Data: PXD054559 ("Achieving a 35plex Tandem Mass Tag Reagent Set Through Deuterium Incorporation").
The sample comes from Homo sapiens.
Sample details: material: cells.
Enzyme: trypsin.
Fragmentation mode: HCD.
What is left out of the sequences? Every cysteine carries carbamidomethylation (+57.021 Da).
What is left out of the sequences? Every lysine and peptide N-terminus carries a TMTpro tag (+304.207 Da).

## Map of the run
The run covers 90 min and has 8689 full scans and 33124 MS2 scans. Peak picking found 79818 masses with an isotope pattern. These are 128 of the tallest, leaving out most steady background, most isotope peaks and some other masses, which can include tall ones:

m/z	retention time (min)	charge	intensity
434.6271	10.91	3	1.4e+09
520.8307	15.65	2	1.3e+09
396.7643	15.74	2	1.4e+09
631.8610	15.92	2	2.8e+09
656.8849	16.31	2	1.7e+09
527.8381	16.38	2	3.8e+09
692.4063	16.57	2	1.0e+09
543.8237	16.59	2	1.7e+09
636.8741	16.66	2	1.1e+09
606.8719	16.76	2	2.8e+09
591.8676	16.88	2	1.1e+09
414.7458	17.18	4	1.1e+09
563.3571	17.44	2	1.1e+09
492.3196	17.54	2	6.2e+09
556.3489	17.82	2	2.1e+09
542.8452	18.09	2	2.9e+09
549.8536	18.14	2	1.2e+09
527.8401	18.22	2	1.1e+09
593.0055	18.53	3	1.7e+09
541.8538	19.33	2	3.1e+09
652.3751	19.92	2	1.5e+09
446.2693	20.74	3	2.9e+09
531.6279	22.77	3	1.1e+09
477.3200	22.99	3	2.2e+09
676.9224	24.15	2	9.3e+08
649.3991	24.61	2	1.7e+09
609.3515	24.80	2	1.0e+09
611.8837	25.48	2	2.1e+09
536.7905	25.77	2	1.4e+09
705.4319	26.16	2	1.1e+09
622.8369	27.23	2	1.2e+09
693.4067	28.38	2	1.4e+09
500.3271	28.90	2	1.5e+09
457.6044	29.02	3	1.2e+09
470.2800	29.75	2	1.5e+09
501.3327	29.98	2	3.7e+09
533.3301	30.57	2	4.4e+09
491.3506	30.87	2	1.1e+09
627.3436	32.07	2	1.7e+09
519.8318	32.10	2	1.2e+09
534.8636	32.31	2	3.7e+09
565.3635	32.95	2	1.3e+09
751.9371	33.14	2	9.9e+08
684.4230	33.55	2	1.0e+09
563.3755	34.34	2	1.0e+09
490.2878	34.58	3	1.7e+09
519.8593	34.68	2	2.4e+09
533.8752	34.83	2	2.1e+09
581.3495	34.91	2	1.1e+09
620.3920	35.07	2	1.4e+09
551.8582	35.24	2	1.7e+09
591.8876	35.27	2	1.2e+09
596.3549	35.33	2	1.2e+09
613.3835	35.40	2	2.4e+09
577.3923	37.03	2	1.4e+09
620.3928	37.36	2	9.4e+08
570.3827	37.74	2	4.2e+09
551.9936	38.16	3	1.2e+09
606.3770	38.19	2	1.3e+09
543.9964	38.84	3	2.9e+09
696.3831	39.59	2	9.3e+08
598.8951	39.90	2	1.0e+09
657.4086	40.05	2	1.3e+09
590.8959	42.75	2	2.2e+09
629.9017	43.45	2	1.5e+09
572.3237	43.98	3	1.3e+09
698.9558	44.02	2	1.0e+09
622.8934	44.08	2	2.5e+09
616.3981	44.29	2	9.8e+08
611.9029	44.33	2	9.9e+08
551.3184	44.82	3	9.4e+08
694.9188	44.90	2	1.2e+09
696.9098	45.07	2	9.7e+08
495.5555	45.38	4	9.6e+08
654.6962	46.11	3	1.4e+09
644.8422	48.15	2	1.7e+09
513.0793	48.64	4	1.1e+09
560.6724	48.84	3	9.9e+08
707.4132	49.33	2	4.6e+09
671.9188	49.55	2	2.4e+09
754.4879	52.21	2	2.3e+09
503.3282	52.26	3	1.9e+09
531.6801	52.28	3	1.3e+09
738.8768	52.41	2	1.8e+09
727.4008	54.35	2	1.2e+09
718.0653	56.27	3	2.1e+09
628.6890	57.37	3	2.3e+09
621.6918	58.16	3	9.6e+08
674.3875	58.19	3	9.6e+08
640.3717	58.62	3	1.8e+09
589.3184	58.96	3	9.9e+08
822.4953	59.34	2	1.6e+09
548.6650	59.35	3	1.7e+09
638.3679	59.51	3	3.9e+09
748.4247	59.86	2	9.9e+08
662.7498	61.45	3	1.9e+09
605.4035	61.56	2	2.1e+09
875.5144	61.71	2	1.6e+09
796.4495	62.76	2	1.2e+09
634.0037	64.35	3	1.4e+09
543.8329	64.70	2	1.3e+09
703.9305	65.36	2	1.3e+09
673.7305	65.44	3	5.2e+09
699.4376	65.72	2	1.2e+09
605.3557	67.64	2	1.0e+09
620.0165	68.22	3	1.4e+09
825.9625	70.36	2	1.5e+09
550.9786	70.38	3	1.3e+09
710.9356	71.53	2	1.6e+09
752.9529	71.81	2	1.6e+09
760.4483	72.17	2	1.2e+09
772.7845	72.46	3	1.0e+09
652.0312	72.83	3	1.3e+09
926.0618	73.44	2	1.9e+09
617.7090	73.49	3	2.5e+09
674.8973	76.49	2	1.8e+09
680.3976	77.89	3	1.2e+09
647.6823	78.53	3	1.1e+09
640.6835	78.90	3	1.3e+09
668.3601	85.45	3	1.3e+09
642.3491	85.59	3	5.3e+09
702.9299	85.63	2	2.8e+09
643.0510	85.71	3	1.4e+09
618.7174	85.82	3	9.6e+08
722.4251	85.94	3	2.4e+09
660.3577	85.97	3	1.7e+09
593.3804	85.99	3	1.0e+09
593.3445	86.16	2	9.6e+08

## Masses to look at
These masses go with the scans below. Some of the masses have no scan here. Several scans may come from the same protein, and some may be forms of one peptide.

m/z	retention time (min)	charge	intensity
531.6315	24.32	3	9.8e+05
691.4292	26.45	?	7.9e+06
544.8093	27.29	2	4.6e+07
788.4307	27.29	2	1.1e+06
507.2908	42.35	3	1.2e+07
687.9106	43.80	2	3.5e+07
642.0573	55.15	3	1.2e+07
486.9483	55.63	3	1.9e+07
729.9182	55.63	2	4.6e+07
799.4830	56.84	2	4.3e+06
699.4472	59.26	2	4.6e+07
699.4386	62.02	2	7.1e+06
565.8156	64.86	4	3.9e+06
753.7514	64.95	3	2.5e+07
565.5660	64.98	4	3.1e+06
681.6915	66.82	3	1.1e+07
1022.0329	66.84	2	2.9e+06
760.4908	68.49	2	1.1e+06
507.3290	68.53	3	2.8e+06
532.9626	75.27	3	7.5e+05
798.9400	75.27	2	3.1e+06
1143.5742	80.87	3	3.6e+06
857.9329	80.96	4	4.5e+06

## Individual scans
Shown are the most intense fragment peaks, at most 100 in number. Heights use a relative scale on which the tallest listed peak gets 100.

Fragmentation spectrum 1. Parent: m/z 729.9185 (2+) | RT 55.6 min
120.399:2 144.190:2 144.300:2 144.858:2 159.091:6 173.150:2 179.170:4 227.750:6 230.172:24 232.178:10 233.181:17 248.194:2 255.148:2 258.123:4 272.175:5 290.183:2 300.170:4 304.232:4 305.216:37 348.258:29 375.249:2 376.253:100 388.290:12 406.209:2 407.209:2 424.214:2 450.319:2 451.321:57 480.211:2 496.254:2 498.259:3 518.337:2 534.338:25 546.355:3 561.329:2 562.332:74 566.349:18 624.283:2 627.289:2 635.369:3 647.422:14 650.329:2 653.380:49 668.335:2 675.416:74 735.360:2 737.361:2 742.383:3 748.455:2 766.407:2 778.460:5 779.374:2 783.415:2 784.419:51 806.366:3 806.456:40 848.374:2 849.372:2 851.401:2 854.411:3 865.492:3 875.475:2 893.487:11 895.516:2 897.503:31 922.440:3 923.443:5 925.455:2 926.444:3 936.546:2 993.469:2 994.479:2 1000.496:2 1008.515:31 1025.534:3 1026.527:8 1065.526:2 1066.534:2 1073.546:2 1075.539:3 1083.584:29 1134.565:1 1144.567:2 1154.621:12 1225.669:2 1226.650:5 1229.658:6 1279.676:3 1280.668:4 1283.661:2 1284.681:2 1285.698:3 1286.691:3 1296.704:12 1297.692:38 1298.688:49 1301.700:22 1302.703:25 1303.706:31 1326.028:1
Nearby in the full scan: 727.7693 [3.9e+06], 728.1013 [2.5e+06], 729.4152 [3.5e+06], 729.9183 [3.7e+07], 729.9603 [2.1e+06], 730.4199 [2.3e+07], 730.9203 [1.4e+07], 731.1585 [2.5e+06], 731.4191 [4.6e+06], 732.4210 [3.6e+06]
Matches:
#1 AWLMSDK (confidence 99%)
Assignments: 451.321 = y1; 566.349 = y2; 653.380 = y3; 784.419 = y4; 897.503 = y5; 1083.584 = y6; 376.253 = b1; 562.332 = b2; 675.416 = b3; 806.456 = b4; 893.487 = b5; 1008.515 = b6; 635.369 = y3-H2O; 766.407 = y4-H2O; 875.475 = b5-H2O; 348.258 = a1; 534.338 = a2; 647.422 = a3; 778.460 = a4; 865.492 = a5; 272.175 = internal WL-CO; 300.170 = internal WL; 159.091 = immonium W; 305.216 = intact tag

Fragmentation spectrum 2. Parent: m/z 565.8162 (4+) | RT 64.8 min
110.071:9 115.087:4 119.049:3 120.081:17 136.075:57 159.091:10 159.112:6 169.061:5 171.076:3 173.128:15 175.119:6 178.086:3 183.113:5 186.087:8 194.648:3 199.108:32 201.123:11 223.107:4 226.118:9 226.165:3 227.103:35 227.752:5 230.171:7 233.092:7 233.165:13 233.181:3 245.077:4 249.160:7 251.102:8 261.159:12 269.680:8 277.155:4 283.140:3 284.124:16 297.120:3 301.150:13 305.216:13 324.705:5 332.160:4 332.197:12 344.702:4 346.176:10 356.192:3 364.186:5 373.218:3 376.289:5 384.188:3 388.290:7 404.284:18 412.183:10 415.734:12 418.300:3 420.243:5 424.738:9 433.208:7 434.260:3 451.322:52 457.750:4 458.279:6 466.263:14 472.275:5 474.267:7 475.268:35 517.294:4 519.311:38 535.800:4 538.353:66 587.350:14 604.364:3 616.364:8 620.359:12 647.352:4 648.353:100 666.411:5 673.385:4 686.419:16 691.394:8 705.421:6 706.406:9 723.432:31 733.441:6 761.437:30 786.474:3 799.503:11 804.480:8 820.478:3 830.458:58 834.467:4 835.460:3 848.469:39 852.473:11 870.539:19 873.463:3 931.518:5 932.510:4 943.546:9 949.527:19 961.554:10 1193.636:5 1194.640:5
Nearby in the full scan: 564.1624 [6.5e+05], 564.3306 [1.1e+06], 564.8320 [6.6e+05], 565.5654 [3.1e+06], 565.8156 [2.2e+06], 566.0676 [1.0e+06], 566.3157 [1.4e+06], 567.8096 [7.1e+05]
Matches:
#1 VDELSLYSVPEGQSK via the M+1 peak (confidence 99%)
Assignments: 451.322 = y1; 226.165 = y1^2; 538.353 = y2; 269.680 = y2^2; 666.411 = y3; 723.432 = y4; 852.473 = y5; 949.527 = y6; 475.268 = y6^2; 404.284 = b1; 519.311 = b2; 648.353 = b3; 761.437 = b4; 848.469 = b5; 961.554 = b6; 324.705 = y3-H2O^2; 705.421 = y4-H2O; 706.406 = y4-NH3; 834.467 = y5-H2O; 931.518 = y6-H2O; 932.510 = y6-NH3; 466.263 = y6-H2O^2; 830.458 = b5-H2O; 943.546 = b6-H2O; 1193.636 = b8-H2O; 376.289 = a1; 620.359 = a3; 733.441 = a4; 820.478 = a5; 173.128 = internal LS-CO; 183.113 = internal LS-H2O; 186.087 = internal GQ; 199.108 = internal PE-CO; 201.123 = internal LS; 223.107 = internal YS-CO; 227.103 = internal PE; 233.092 = internal YS-H2O; 245.077 = internal DE; 249.160 = internal LY-CO; 251.102 = internal YS; 277.155 = internal LY; 284.124 = internal PEG; 346.176 = internal SLY-H2O; 364.186 = internal SLY; 412.183 = internal PEGQ; 136.075 = immonium Y; 305.216 = intact tag; 1194.640 = b8-H2O+i

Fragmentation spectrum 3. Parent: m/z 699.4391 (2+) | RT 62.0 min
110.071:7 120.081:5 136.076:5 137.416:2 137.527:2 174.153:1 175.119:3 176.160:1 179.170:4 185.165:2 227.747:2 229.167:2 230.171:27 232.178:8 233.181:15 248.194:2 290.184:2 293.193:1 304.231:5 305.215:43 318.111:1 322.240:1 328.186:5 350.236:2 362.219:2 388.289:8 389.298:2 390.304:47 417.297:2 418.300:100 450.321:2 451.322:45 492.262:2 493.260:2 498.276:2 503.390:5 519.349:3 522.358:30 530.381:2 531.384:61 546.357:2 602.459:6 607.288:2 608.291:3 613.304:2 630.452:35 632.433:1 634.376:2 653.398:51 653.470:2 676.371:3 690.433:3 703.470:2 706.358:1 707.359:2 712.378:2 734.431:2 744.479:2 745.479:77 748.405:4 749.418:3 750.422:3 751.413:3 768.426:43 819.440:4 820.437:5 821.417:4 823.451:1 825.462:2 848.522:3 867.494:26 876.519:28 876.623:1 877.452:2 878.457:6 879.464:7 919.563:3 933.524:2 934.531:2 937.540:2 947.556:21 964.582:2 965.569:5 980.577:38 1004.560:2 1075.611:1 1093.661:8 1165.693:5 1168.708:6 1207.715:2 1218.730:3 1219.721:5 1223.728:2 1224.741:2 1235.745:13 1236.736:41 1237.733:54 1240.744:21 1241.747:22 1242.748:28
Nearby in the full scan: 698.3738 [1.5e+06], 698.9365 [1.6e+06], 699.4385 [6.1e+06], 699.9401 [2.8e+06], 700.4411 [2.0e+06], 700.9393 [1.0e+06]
Matches:
#1 ILVDMAK (confidence 99%)
Assignments: 451.322 = y1; 522.358 = y2; 653.398 = y3; 768.426 = y4; 867.494 = y5; 980.577 = y6; 418.300 = b1; 531.384 = b2; 630.452 = b3; 745.479 = b4; 876.519 = b5; 947.556 = b6; 750.422 = y4-H2O; 390.304 = a1; 503.390 = a2; 602.459 = a3; 848.522 = a5; 919.563 = a6; 690.433 = prec-H2O^2; 318.111 = internal DMA; 328.186 = internal LVD; 305.215 = intact tag

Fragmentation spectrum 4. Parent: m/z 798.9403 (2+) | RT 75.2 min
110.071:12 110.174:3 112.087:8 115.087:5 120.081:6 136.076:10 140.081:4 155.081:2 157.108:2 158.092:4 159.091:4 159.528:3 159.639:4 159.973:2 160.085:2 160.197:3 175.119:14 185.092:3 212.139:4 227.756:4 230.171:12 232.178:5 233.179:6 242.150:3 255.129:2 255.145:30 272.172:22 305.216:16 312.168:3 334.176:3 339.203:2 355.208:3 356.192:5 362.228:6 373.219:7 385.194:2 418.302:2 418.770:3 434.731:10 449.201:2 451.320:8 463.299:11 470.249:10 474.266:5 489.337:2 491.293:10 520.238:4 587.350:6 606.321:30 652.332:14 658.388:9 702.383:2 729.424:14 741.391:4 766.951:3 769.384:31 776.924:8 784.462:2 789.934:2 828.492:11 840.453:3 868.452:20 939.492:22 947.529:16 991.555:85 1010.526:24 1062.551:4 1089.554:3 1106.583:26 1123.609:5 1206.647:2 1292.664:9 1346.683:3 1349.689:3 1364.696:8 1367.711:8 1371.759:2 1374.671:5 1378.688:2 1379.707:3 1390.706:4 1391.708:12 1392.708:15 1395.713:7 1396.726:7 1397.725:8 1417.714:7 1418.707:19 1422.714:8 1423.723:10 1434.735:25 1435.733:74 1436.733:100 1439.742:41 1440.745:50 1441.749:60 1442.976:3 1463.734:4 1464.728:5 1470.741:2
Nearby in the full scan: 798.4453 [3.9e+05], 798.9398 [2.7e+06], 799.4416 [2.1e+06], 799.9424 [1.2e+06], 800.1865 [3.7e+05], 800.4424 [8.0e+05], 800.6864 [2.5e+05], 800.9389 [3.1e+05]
Matches:
#1 WDYVAALTTPR (confidence 99%)
Assignments: 175.119 = y1; 272.172 = y2; 373.219 = y3; 474.266 = y4; 587.350 = y5; 658.388 = y6; 729.424 = y7; 828.492 = y8; 991.555 = y9; 1106.583 = y10; 491.293 = b1; 606.321 = b2; 769.384 = b3; 868.452 = b4; 939.492 = b5; 1010.526 = b6; 1123.609 = b7; 157.108 = y1-H2O; 158.092 = y1-NH3; 255.145 = y2-NH3; 355.208 = y3-H2O; 356.192 = y3-NH3; 1089.554 = y10-NH3; 1206.647 = b8-H2O; 463.299 = a1; 741.391 = a3; 840.453 = a4; 789.934 = prec-H2O^2; 242.150 = internal VAA; 334.176 = internal YVA; 449.201 = internal DYVA; 112.087 = immonium R-NH3; 136.076 = immonium Y; 159.091 = immonium W; 305.216 = intact tag

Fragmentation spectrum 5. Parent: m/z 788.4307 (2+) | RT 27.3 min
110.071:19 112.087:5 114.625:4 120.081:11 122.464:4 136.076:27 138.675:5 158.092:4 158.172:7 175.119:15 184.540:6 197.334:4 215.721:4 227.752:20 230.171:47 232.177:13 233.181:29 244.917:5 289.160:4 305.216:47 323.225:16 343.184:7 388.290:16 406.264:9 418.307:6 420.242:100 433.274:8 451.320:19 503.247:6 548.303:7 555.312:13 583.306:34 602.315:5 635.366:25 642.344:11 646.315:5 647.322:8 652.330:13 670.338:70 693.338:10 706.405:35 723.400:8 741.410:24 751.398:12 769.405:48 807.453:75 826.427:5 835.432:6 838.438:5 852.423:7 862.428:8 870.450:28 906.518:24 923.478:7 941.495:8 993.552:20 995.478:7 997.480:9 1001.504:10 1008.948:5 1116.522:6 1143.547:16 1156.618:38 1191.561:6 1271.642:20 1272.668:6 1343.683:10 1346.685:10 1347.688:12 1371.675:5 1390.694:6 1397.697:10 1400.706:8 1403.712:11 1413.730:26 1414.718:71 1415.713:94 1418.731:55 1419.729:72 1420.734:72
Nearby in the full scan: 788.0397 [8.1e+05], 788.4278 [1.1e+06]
Matches:
#1 DYSVTAN[-17.0265]SK (confidence 75%)
Assignments: 451.320 = y1; 635.366 = y3; 706.405 = y4; 807.453 = y5; 906.518 = y6; 993.552 = y7; 1156.618 = y8; 420.242 = b1; 583.306 = b2; 670.338 = b3; 769.405 = b4; 870.450 = b5; 941.495 = b6; 652.330 = b3-H2O; 751.398 = b4-H2O; 923.478 = b6-H2O; 555.312 = a2; 642.344 = a3; 741.410 = a4; 136.076 = immonium Y; 305.216 = intact tag

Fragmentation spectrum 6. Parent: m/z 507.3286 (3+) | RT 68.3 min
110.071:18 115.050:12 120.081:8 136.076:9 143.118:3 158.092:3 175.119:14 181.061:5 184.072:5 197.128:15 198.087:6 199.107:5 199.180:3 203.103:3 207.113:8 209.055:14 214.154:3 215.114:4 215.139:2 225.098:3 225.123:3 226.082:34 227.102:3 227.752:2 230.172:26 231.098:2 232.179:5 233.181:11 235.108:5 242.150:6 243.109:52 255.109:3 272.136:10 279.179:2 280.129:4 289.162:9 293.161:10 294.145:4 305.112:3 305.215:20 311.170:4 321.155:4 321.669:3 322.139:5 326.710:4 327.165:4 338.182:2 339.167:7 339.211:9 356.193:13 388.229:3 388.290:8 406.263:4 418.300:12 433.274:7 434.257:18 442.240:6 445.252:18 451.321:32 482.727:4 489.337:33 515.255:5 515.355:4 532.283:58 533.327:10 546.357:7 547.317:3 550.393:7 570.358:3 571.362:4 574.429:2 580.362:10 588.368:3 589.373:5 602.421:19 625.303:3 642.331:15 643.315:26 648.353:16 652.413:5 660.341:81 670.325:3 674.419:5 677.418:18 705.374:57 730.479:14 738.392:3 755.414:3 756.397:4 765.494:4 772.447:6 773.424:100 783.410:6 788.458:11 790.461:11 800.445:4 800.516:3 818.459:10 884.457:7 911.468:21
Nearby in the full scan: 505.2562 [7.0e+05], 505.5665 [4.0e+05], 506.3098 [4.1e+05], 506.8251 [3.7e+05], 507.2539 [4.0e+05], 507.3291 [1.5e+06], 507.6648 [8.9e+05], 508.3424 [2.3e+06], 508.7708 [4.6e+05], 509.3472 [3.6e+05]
Matches:
#1 LAIQLPEK (confidence 85%)
Assignments: 451.321 = y1; 580.362 = y2; 677.418 = y3; 339.211 = y3^2; 418.300 = b1; 489.337 = b2; 602.421 = b3; 730.479 = b4; 574.429 = a3; 305.215 = intact tag

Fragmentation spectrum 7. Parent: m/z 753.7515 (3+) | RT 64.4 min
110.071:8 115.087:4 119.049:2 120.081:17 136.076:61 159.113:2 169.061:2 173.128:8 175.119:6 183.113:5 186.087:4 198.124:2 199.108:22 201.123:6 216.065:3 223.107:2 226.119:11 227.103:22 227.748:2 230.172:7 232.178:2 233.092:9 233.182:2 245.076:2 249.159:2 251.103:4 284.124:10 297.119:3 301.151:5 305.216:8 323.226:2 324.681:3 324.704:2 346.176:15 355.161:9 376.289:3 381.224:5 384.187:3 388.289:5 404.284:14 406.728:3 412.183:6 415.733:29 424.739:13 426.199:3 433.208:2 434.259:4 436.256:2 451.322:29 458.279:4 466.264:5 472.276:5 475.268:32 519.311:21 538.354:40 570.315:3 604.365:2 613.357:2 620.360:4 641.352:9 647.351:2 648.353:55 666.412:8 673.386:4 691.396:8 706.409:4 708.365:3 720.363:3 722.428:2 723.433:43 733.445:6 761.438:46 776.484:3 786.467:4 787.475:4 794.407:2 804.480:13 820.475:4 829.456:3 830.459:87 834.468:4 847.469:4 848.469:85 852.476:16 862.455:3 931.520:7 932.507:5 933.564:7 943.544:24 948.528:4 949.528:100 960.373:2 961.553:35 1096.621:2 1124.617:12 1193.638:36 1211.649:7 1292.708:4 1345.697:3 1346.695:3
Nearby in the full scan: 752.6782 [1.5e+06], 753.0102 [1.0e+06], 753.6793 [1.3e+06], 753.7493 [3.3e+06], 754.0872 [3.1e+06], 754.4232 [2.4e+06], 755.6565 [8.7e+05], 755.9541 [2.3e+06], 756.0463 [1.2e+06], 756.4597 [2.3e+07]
Matches:
#1 VDELSLYSVPEGQSK (confidence 99%)
Assignments: 451.322 = y1; 538.354 = y2; 666.412 = y3; 723.433 = y4; 852.476 = y5; 949.528 = y6; 475.268 = y6^2; 404.284 = b1; 519.311 = b2; 648.353 = b3; 761.438 = b4; 848.469 = b5; 961.553 = b6; 1124.617 = b7; 1211.649 = b8; 324.704 = y3-H2O^2; 706.409 = y4-NH3; 834.468 = y5-H2O; 931.520 = y6-H2O; 932.507 = y6-NH3; 466.264 = y6-H2O^2; 862.455 = y13-NH3^2; 830.459 = b5-H2O; 943.544 = b6-H2O; 1193.638 = b8-H2O; 1292.708 = b9-H2O; 376.289 = a1; 620.360 = a3; 733.445 = a4; 820.475 = a5; 933.564 = a6; 1096.621 = a7; 173.128 = internal LS-CO; 183.113 = internal LS-H2O; 186.087 = internal GQ; 199.108 = internal PE-CO; 201.123 = internal LS; 223.107 = internal YS-CO; 227.103 = internal PE; 233.092 = internal YS-H2O; 245.076 = internal DE; 251.103 = internal YS; 284.124 = internal PEG; 412.183 = internal PEGQ; 136.076 = immonium Y; 305.216 = intact tag

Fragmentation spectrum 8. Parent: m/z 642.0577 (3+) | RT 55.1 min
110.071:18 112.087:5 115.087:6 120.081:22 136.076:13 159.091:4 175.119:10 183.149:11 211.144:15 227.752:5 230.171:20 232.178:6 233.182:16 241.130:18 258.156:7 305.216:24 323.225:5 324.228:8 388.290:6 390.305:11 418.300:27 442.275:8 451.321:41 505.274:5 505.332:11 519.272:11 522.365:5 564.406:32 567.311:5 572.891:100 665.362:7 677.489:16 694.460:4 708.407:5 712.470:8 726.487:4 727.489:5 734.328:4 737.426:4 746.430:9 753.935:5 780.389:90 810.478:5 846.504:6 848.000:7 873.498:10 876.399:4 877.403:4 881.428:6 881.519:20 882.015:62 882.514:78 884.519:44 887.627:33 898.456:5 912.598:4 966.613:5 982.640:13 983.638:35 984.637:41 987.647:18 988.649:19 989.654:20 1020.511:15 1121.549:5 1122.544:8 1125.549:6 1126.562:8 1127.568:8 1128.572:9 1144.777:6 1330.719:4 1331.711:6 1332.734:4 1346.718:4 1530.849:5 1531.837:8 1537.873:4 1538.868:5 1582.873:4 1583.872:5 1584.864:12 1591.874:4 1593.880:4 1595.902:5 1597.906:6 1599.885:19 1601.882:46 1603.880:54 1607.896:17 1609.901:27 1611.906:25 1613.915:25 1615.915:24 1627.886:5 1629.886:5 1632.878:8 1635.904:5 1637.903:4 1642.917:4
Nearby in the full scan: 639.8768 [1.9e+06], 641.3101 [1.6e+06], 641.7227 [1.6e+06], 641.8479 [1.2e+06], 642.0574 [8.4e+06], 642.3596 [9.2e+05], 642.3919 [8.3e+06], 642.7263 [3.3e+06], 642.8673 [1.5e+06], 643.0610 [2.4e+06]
Matches:
#1 LSCDTRPLILK (confidence 99%)
Assignments: 451.321 = y1; 564.406 = y2; 677.489 = y3; 887.627 = y5; 522.365 = y6^2; 1144.777 = y7; 572.891 = y7^2; 753.935 = y10^2; 418.300 = b1; 505.332 = b2; 665.362 = b3; 780.389 = b4; 519.272 = b6^2; 737.426 = b10^2; 1020.511 = b6-NH3; 390.305 = a1; 324.228 = internal PLI; 112.087 = immonium R-NH3; 305.216 = intact tag

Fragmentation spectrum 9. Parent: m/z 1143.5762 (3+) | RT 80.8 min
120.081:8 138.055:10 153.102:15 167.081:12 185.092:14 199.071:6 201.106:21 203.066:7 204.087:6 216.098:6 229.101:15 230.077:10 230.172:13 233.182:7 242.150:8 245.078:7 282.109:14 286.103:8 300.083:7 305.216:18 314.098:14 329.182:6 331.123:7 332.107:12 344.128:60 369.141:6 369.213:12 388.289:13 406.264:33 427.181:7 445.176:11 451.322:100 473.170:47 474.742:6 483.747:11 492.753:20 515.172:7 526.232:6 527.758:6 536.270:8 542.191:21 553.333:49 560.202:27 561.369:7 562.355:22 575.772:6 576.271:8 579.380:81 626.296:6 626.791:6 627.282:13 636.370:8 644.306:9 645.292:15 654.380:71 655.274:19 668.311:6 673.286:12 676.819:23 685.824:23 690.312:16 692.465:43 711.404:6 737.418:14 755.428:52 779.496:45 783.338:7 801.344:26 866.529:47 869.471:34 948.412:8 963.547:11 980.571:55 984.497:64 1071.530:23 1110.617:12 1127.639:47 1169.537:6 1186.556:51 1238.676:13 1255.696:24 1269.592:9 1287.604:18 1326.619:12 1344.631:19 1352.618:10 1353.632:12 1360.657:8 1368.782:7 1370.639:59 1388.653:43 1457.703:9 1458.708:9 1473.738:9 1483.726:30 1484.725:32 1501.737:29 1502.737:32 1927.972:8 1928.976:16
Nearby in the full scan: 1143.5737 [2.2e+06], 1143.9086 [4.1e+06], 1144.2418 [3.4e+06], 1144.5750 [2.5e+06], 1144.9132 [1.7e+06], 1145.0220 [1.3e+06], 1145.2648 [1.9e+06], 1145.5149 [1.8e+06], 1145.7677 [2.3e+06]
Matches:
#1 TFTTNDSDTTIPMDESLQFNSSLQK (confidence 99%)
Assignments: 451.322 = y1; 579.380 = y2; 692.465 = y3; 779.496 = y4; 866.529 = y5; 980.571 = y6; 1127.639 = y7; 1255.696 = y8; 1368.782 = y9; 1927.972 = y14; 406.264 = b1; 553.333 = b2; 654.380 = b3; 755.428 = b4; 869.471 = b5; 984.497 = b6; 1071.530 = b7; 1186.556 = b8; 1287.604 = b9; 1388.653 = b10; 1501.737 = b11; 561.369 = y2-H2O; 562.355 = y2-NH3; 963.547 = y6-NH3; 1110.617 = y7-NH3; 1238.676 = y8-NH3; 636.370 = b3-H2O; 737.418 = b4-H2O; 1169.537 = b8-NH3; 1269.592 = b9-H2O; 1370.639 = b10-H2O; 1483.726 = b11-H2O; 1360.657 = a10; 1473.738 = a11; 201.106 = internal PM-CO; 203.066 = internal DS; 216.098 = internal TN; 229.101 = internal PM; 230.077 = internal ND; 242.150 = internal LQ; 245.078 = internal DE; 314.098 = internal DES-H2O; 329.182 = internal SLQ; 331.123 = internal TND; 332.107 = internal DES; 344.128 = internal PMD; 473.170 = internal PMDE; 560.202 = internal PMDES; 673.286 = internal PMDESL; 120.081 = immonium F; 305.216 = intact tag; 1484.725 = b11-H2O+i; 1502.737 = b11+i; 1928.976 = y14+i

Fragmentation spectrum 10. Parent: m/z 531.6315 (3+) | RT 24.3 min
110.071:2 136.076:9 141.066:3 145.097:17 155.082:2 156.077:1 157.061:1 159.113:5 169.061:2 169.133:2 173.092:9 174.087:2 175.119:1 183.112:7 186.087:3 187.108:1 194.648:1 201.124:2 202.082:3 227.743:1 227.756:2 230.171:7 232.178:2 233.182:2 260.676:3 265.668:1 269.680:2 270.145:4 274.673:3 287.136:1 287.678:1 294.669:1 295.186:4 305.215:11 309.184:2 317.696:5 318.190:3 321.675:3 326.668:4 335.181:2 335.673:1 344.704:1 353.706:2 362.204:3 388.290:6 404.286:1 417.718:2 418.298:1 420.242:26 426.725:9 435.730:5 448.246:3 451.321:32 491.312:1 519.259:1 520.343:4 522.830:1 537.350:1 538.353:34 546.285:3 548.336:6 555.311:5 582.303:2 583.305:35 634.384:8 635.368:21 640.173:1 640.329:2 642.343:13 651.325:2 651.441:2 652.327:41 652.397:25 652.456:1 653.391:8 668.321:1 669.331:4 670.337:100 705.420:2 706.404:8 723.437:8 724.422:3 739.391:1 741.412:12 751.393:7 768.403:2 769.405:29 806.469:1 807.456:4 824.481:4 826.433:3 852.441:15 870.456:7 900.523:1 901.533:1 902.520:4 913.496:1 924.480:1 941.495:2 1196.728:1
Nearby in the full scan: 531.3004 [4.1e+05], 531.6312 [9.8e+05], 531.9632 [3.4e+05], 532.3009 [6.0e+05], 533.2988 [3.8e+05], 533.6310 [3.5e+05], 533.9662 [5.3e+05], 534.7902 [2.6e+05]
Matches:
#1 DYSVTANSK (confidence 99%)
Assignments: 451.321 = y1; 538.353 = y2; 269.680 = y2^2; 652.397 = y3; 723.437 = y4; 824.481 = y5; 420.242 = b1; 583.305 = b2; 670.337 = b3; 769.405 = b4; 870.456 = b5; 941.495 = b6; 520.343 = y2-H2O; 260.676 = y2-H2O^2; 634.384 = y3-H2O; 635.368 = y3-NH3; 317.696 = y3-H2O^2; 318.190 = y3-NH3^2; 705.420 = y4-H2O; 706.404 = y4-NH3; 353.706 = y4-NH3^2; 806.469 = y5-H2O; 807.456 = y5-NH3; 652.327 = b3-H2O; 751.393 = b4-H2O; 852.441 = b5-H2O; 555.311 = a2; 642.343 = a3; 741.412 = a4; 913.496 = a6; 145.097 = internal TA-CO; 155.082 = internal TA-H2O; 159.113 = internal SV-CO; 173.092 = internal TA; 174.087 = internal NS-CO; 183.112 = internal VT-H2O; 186.087 = internal AN; 187.108 = internal SV; 201.124 = internal VT; 202.082 = internal NS; 287.136 = internal TAN; 136.076 = immonium Y; 305.215 = intact tag

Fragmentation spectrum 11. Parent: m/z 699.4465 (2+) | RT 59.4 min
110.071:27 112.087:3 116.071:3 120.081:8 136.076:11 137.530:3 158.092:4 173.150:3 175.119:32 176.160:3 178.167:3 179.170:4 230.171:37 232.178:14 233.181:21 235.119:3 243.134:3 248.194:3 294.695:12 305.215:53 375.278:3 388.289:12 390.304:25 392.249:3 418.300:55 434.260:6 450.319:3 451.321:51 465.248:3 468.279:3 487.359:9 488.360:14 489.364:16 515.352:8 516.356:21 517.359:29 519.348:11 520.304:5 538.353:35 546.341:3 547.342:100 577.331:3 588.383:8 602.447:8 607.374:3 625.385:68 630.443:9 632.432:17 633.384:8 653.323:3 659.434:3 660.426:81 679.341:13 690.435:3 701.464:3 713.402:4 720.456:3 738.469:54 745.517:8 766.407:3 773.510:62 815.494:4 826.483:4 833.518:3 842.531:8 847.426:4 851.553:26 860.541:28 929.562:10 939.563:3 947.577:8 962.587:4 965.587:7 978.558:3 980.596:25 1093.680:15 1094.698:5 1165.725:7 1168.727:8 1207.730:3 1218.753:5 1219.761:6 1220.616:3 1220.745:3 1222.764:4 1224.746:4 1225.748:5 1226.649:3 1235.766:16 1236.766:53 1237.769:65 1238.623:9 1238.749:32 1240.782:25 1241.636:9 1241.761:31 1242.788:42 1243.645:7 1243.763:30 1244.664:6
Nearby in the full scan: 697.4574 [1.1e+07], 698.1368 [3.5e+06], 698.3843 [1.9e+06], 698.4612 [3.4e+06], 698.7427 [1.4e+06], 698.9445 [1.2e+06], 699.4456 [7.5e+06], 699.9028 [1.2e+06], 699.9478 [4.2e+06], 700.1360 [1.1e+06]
Matches:
#1 LEILSSK (confidence 99%)
Assignments: 451.321 = y1; 538.353 = y2; 625.385 = y3; 738.469 = y4; 851.553 = y5; 980.596 = y6; 418.300 = b1; 547.342 = b2; 660.426 = b3; 773.510 = b4; 860.541 = b5; 947.577 = b6; 607.374 = y3-H2O; 720.456 = y4-H2O; 962.587 = y6-H2O; 842.531 = b5-H2O; 929.562 = b6-H2O; 390.304 = a1; 519.348 = a2; 632.432 = a3; 745.517 = a4; 243.134 = internal EI; 305.215 = intact tag

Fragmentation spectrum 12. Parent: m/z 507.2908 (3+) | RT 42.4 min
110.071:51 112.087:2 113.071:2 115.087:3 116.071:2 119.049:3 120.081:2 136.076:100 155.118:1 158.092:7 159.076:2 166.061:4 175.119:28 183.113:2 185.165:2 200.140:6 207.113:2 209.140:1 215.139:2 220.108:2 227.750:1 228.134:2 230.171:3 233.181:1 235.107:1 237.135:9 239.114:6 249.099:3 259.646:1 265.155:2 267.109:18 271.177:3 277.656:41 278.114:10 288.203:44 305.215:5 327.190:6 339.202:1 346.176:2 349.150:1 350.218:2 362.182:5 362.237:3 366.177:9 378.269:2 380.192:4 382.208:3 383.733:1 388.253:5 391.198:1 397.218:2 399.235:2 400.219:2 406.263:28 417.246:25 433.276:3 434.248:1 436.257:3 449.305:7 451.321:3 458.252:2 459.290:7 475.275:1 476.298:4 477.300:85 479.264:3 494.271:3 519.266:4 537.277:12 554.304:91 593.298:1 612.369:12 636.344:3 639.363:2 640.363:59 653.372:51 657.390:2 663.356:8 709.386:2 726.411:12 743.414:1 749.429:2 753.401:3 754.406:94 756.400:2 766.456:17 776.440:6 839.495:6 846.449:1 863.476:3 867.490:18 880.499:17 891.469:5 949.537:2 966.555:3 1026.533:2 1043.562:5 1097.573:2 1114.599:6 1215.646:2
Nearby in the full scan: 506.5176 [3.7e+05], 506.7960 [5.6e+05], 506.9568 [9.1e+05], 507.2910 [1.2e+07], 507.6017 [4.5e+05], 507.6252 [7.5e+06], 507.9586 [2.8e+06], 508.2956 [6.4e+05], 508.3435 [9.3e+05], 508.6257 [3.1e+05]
Matches:
#1 TAYNLVHELR (confidence 99%)
Assignments: 175.119 = y1; 288.203 = y2; 417.246 = y3; 554.304 = y4; 277.656 = y4^2; 653.372 = y5; 327.190 = y5^2; 766.456 = y6; 383.733 = y6^2; 880.499 = y7; 1043.562 = y8; 1114.599 = y9; 406.263 = b1; 477.300 = b2; 640.363 = b3; 754.406 = b4; 867.490 = b5; 966.555 = b6; 158.092 = y1-NH3; 271.177 = y2-NH3; 399.235 = y3-H2O; 400.219 = y3-NH3; 537.277 = y4-NH3; 636.344 = y5-NH3; 749.429 = y6-NH3; 863.476 = y7-NH3; 1026.533 = y8-NH3; 1097.573 = y9-NH3; 459.290 = b2-H2O; 949.537 = b6-NH3; 378.269 = a1; 449.305 = a2; 612.369 = a3; 726.411 = a4; 839.495 = a5; 200.140 = internal NL-CO; 207.113 = internal AY-CO; 209.140 = internal VH-CO; 228.134 = internal NL; 235.107 = internal AY; 237.135 = internal VH; 239.114 = internal HE-CO; 249.099 = internal HE-H2O; 267.109 = internal HE; 278.114 = internal YN; 349.150 = internal AYN; 350.218 = internal LVH; 362.182 = internal HEL-H2O; 366.177 = internal VHE; 380.192 = internal HEL; 391.198 = internal YNL; 479.264 = internal LVHE; 110.071 = immonium H; 112.087 = immonium R-NH3; 136.076 = immonium Y; 305.215 = intact tag

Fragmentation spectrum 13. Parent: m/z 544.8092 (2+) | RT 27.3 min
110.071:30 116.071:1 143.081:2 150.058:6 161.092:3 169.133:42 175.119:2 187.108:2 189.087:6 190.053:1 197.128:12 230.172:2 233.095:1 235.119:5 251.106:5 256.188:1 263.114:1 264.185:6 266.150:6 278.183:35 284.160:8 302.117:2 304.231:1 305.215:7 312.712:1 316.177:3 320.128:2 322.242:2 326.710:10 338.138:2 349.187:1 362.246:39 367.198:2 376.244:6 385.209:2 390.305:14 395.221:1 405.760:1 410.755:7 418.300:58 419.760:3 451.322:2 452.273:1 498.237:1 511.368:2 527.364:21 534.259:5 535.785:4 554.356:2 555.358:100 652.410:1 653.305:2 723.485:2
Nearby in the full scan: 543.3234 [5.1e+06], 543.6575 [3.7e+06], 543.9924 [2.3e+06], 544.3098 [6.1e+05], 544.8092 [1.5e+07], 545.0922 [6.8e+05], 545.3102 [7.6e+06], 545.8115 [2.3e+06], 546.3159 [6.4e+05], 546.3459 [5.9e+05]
Matches:
#1 IHPVSTM (confidence 99%)
Assignments: 150.058 = y1; 251.106 = y2; 338.138 = y3; 534.259 = y5; 418.300 = b1; 555.358 = b2; 652.410 = b3; 376.244 = b4^2; 419.760 = b5^2; 233.095 = y2-H2O; 320.128 = y3-H2O; 653.305 = y6-H2O; 410.755 = b5-H2O^2; 390.305 = a1; 527.364 = a2; 161.092 = internal ST-CO; 169.133 = internal PV-CO; 187.108 = internal VS; 189.087 = internal ST; 197.128 = internal PV; 235.119 = internal HP; 266.150 = internal PVS-H2O; 284.160 = internal PVS; 385.209 = internal PVST; 110.071 = immonium H; 305.215 = intact tag

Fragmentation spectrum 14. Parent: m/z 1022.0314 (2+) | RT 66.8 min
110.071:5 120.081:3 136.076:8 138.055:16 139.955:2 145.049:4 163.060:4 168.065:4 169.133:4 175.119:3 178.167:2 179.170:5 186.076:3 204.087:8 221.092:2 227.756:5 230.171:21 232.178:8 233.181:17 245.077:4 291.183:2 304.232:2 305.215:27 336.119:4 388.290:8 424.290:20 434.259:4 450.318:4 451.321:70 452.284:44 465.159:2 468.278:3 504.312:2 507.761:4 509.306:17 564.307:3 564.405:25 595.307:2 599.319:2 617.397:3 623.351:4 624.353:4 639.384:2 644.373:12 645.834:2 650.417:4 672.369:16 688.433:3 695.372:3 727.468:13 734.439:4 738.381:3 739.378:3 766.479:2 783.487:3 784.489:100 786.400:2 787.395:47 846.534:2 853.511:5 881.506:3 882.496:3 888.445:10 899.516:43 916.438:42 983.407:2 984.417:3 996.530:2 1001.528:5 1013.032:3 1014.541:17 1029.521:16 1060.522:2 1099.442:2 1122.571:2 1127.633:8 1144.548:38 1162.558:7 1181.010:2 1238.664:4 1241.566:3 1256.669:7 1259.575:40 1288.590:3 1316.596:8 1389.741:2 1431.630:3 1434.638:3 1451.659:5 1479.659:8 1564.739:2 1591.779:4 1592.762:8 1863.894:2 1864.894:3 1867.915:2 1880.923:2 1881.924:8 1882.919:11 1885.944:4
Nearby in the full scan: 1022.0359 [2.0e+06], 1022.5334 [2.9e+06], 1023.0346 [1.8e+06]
Matches:
#1 FGYDEIDN[+0.9840]GYLK (confidence 99%)
Assignments: 451.321 = y1; 564.405 = y2; 727.468 = y3; 784.489 = y4; 899.516 = y5; 1014.541 = y6; 1127.633 = y7; 1256.669 = y8; 1591.779 = y11; 452.284 = b1; 509.306 = b2; 672.369 = b3; 787.395 = b4; 916.438 = b5; 1029.521 = b6; 1144.548 = b7; 1259.575 = b8; 1316.596 = b9; 1479.659 = b10; 766.479 = y4-H2O; 882.496 = y5-NH3; 996.530 = y6-H2O; 1238.664 = y8-H2O; 1241.566 = b8-H2O; 424.290 = a1; 644.373 = a3; 888.445 = a5; 1001.528 = a6; 1451.659 = a10; 1013.032 = prec-H2O^2; 221.092 = internal GY; 245.077 = internal DE; 336.119 = internal GYD; 465.159 = internal GYDE; 120.081 = immonium F; 136.076 = immonium Y; 305.215 = intact tag

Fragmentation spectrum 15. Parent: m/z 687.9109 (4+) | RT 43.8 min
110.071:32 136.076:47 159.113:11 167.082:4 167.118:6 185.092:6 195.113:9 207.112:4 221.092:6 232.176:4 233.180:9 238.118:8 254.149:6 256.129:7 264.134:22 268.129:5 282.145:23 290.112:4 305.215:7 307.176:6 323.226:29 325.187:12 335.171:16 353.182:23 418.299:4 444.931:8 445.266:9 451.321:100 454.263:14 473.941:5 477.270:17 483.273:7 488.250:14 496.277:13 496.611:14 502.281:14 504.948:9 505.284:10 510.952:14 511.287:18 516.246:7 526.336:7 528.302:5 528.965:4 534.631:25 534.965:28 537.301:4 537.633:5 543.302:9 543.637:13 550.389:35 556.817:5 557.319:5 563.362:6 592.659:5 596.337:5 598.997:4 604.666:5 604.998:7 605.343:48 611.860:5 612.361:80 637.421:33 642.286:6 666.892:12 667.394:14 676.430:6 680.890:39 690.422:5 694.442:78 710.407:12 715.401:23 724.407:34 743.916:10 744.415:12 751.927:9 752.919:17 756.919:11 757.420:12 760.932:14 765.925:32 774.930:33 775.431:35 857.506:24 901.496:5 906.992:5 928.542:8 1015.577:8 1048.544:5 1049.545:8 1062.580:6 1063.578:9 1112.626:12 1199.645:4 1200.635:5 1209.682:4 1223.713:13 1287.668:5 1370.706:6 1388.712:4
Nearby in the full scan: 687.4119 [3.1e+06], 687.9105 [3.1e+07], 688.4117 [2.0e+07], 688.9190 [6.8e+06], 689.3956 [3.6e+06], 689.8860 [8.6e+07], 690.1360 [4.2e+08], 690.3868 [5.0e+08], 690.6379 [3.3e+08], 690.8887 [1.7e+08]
Matches: none found

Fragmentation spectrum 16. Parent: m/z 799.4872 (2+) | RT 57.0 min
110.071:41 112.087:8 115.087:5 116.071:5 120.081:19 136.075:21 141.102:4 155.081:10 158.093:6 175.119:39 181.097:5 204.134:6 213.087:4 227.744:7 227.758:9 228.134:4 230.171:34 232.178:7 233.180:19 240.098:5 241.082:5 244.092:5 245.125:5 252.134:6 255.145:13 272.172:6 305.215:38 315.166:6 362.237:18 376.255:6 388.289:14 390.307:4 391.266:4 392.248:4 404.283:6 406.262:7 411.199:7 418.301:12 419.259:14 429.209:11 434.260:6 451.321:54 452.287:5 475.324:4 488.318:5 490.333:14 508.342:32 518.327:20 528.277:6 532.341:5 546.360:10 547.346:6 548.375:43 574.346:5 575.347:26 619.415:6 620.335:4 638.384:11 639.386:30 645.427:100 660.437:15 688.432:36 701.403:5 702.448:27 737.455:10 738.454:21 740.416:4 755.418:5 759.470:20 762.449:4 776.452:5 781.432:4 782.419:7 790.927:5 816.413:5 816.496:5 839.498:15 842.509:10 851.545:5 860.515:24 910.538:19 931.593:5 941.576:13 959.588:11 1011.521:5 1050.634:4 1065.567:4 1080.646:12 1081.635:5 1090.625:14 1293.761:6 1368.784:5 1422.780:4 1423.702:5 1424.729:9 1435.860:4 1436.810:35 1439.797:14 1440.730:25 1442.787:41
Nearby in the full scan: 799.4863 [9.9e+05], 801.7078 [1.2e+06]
Matches:
#1 GGVGIATVMGK (confidence 99%)
Assignments: 451.321 = y1; 508.342 = y2; 639.386 = y3; 738.454 = y4; 839.498 = y5; 910.538 = y6; 1080.646 = y8; 362.237 = b1; 419.259 = b2; 518.327 = b3; 575.347 = b4; 688.432 = b5; 759.470 = b6; 860.515 = b7; 959.588 = b8; 1090.625 = b9; 842.509 = b7-H2O; 941.576 = b8-H2O; 391.266 = a2; 490.333 = a3; 660.437 = a5; 931.593 = a8; 305.215 = intact tag

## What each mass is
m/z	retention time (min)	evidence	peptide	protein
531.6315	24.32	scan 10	DYSVTANSK	LDHB
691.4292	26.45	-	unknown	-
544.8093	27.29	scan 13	IHPVSTM	LDHB
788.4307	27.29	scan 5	DYSVTAN[-17.0265]SK (uncertain)	LDHB, if the peptide is right
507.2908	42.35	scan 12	TAYNLVHELR	TRAPPC11
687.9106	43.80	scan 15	unknown	-
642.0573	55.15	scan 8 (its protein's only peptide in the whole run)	LSCDTRPLILK	FOCAD (rests on one peptide)
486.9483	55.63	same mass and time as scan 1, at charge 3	AWLMSDK	MAN1A1 (or a close relative)
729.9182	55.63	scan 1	AWLMSDK	MAN1A1 (or a close relative)
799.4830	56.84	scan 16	GGVGIATVMGK	KLHL8
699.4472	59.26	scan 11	LEILSSK	GOSR2
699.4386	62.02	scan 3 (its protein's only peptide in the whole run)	ILVDMAK	WRN (rests on one peptide)
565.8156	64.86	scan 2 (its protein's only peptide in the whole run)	VDELSLYSVPEGQSK via the M+1 peak	APOO (rests on one peptide)
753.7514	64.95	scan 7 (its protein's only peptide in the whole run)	VDELSLYSVPEGQSK	APOO (rests on one peptide)
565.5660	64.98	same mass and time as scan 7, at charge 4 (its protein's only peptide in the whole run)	VDELSLYSVPEGQSK	APOO (rests on one peptide)
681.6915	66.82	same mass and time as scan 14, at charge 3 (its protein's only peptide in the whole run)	FGYDEIDN[+0.9840]GYLK	ACOX1 (rests on one peptide)
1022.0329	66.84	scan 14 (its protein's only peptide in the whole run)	FGYDEIDN[+0.9840]GYLK	ACOX1 (rests on one peptide)
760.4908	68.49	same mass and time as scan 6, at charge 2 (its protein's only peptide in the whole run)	LAIQLPEK	IFT122 (rests on one peptide)
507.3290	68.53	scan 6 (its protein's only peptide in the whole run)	LAIQLPEK	IFT122 (rests on one peptide)
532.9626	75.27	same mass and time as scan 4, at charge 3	WDYVAALTTPR	KLHL8
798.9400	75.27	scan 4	WDYVAALTTPR	KLHL8
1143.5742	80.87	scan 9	TFTTNDSDTTIPMDESLQFNSSLQK	GOSR2
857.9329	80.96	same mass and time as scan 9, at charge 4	TFTTNDSDTTIPMDESLQFNSSLQK	GOSR2

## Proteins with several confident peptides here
- Scans 4 and 16: 2 peptides of Kelch-like protein 8 (KLHL8, Q9P2G9). These scans cover residues 534-555 of its 620 residues.
- Scans 9 and 11: 2 peptides of Golgi SNAP receptor complex member 2 (GOSR2, O14653). These scans cover residues 51-57 and 108-132 of its 212 residues.
- Scans 10 and 13: 2 peptides of L-lactate dehydrogenase B chain (LDHB, P07195). These scans cover residues 83-91 and 271-277 of its 334 residues. Scan 5 may belong here too.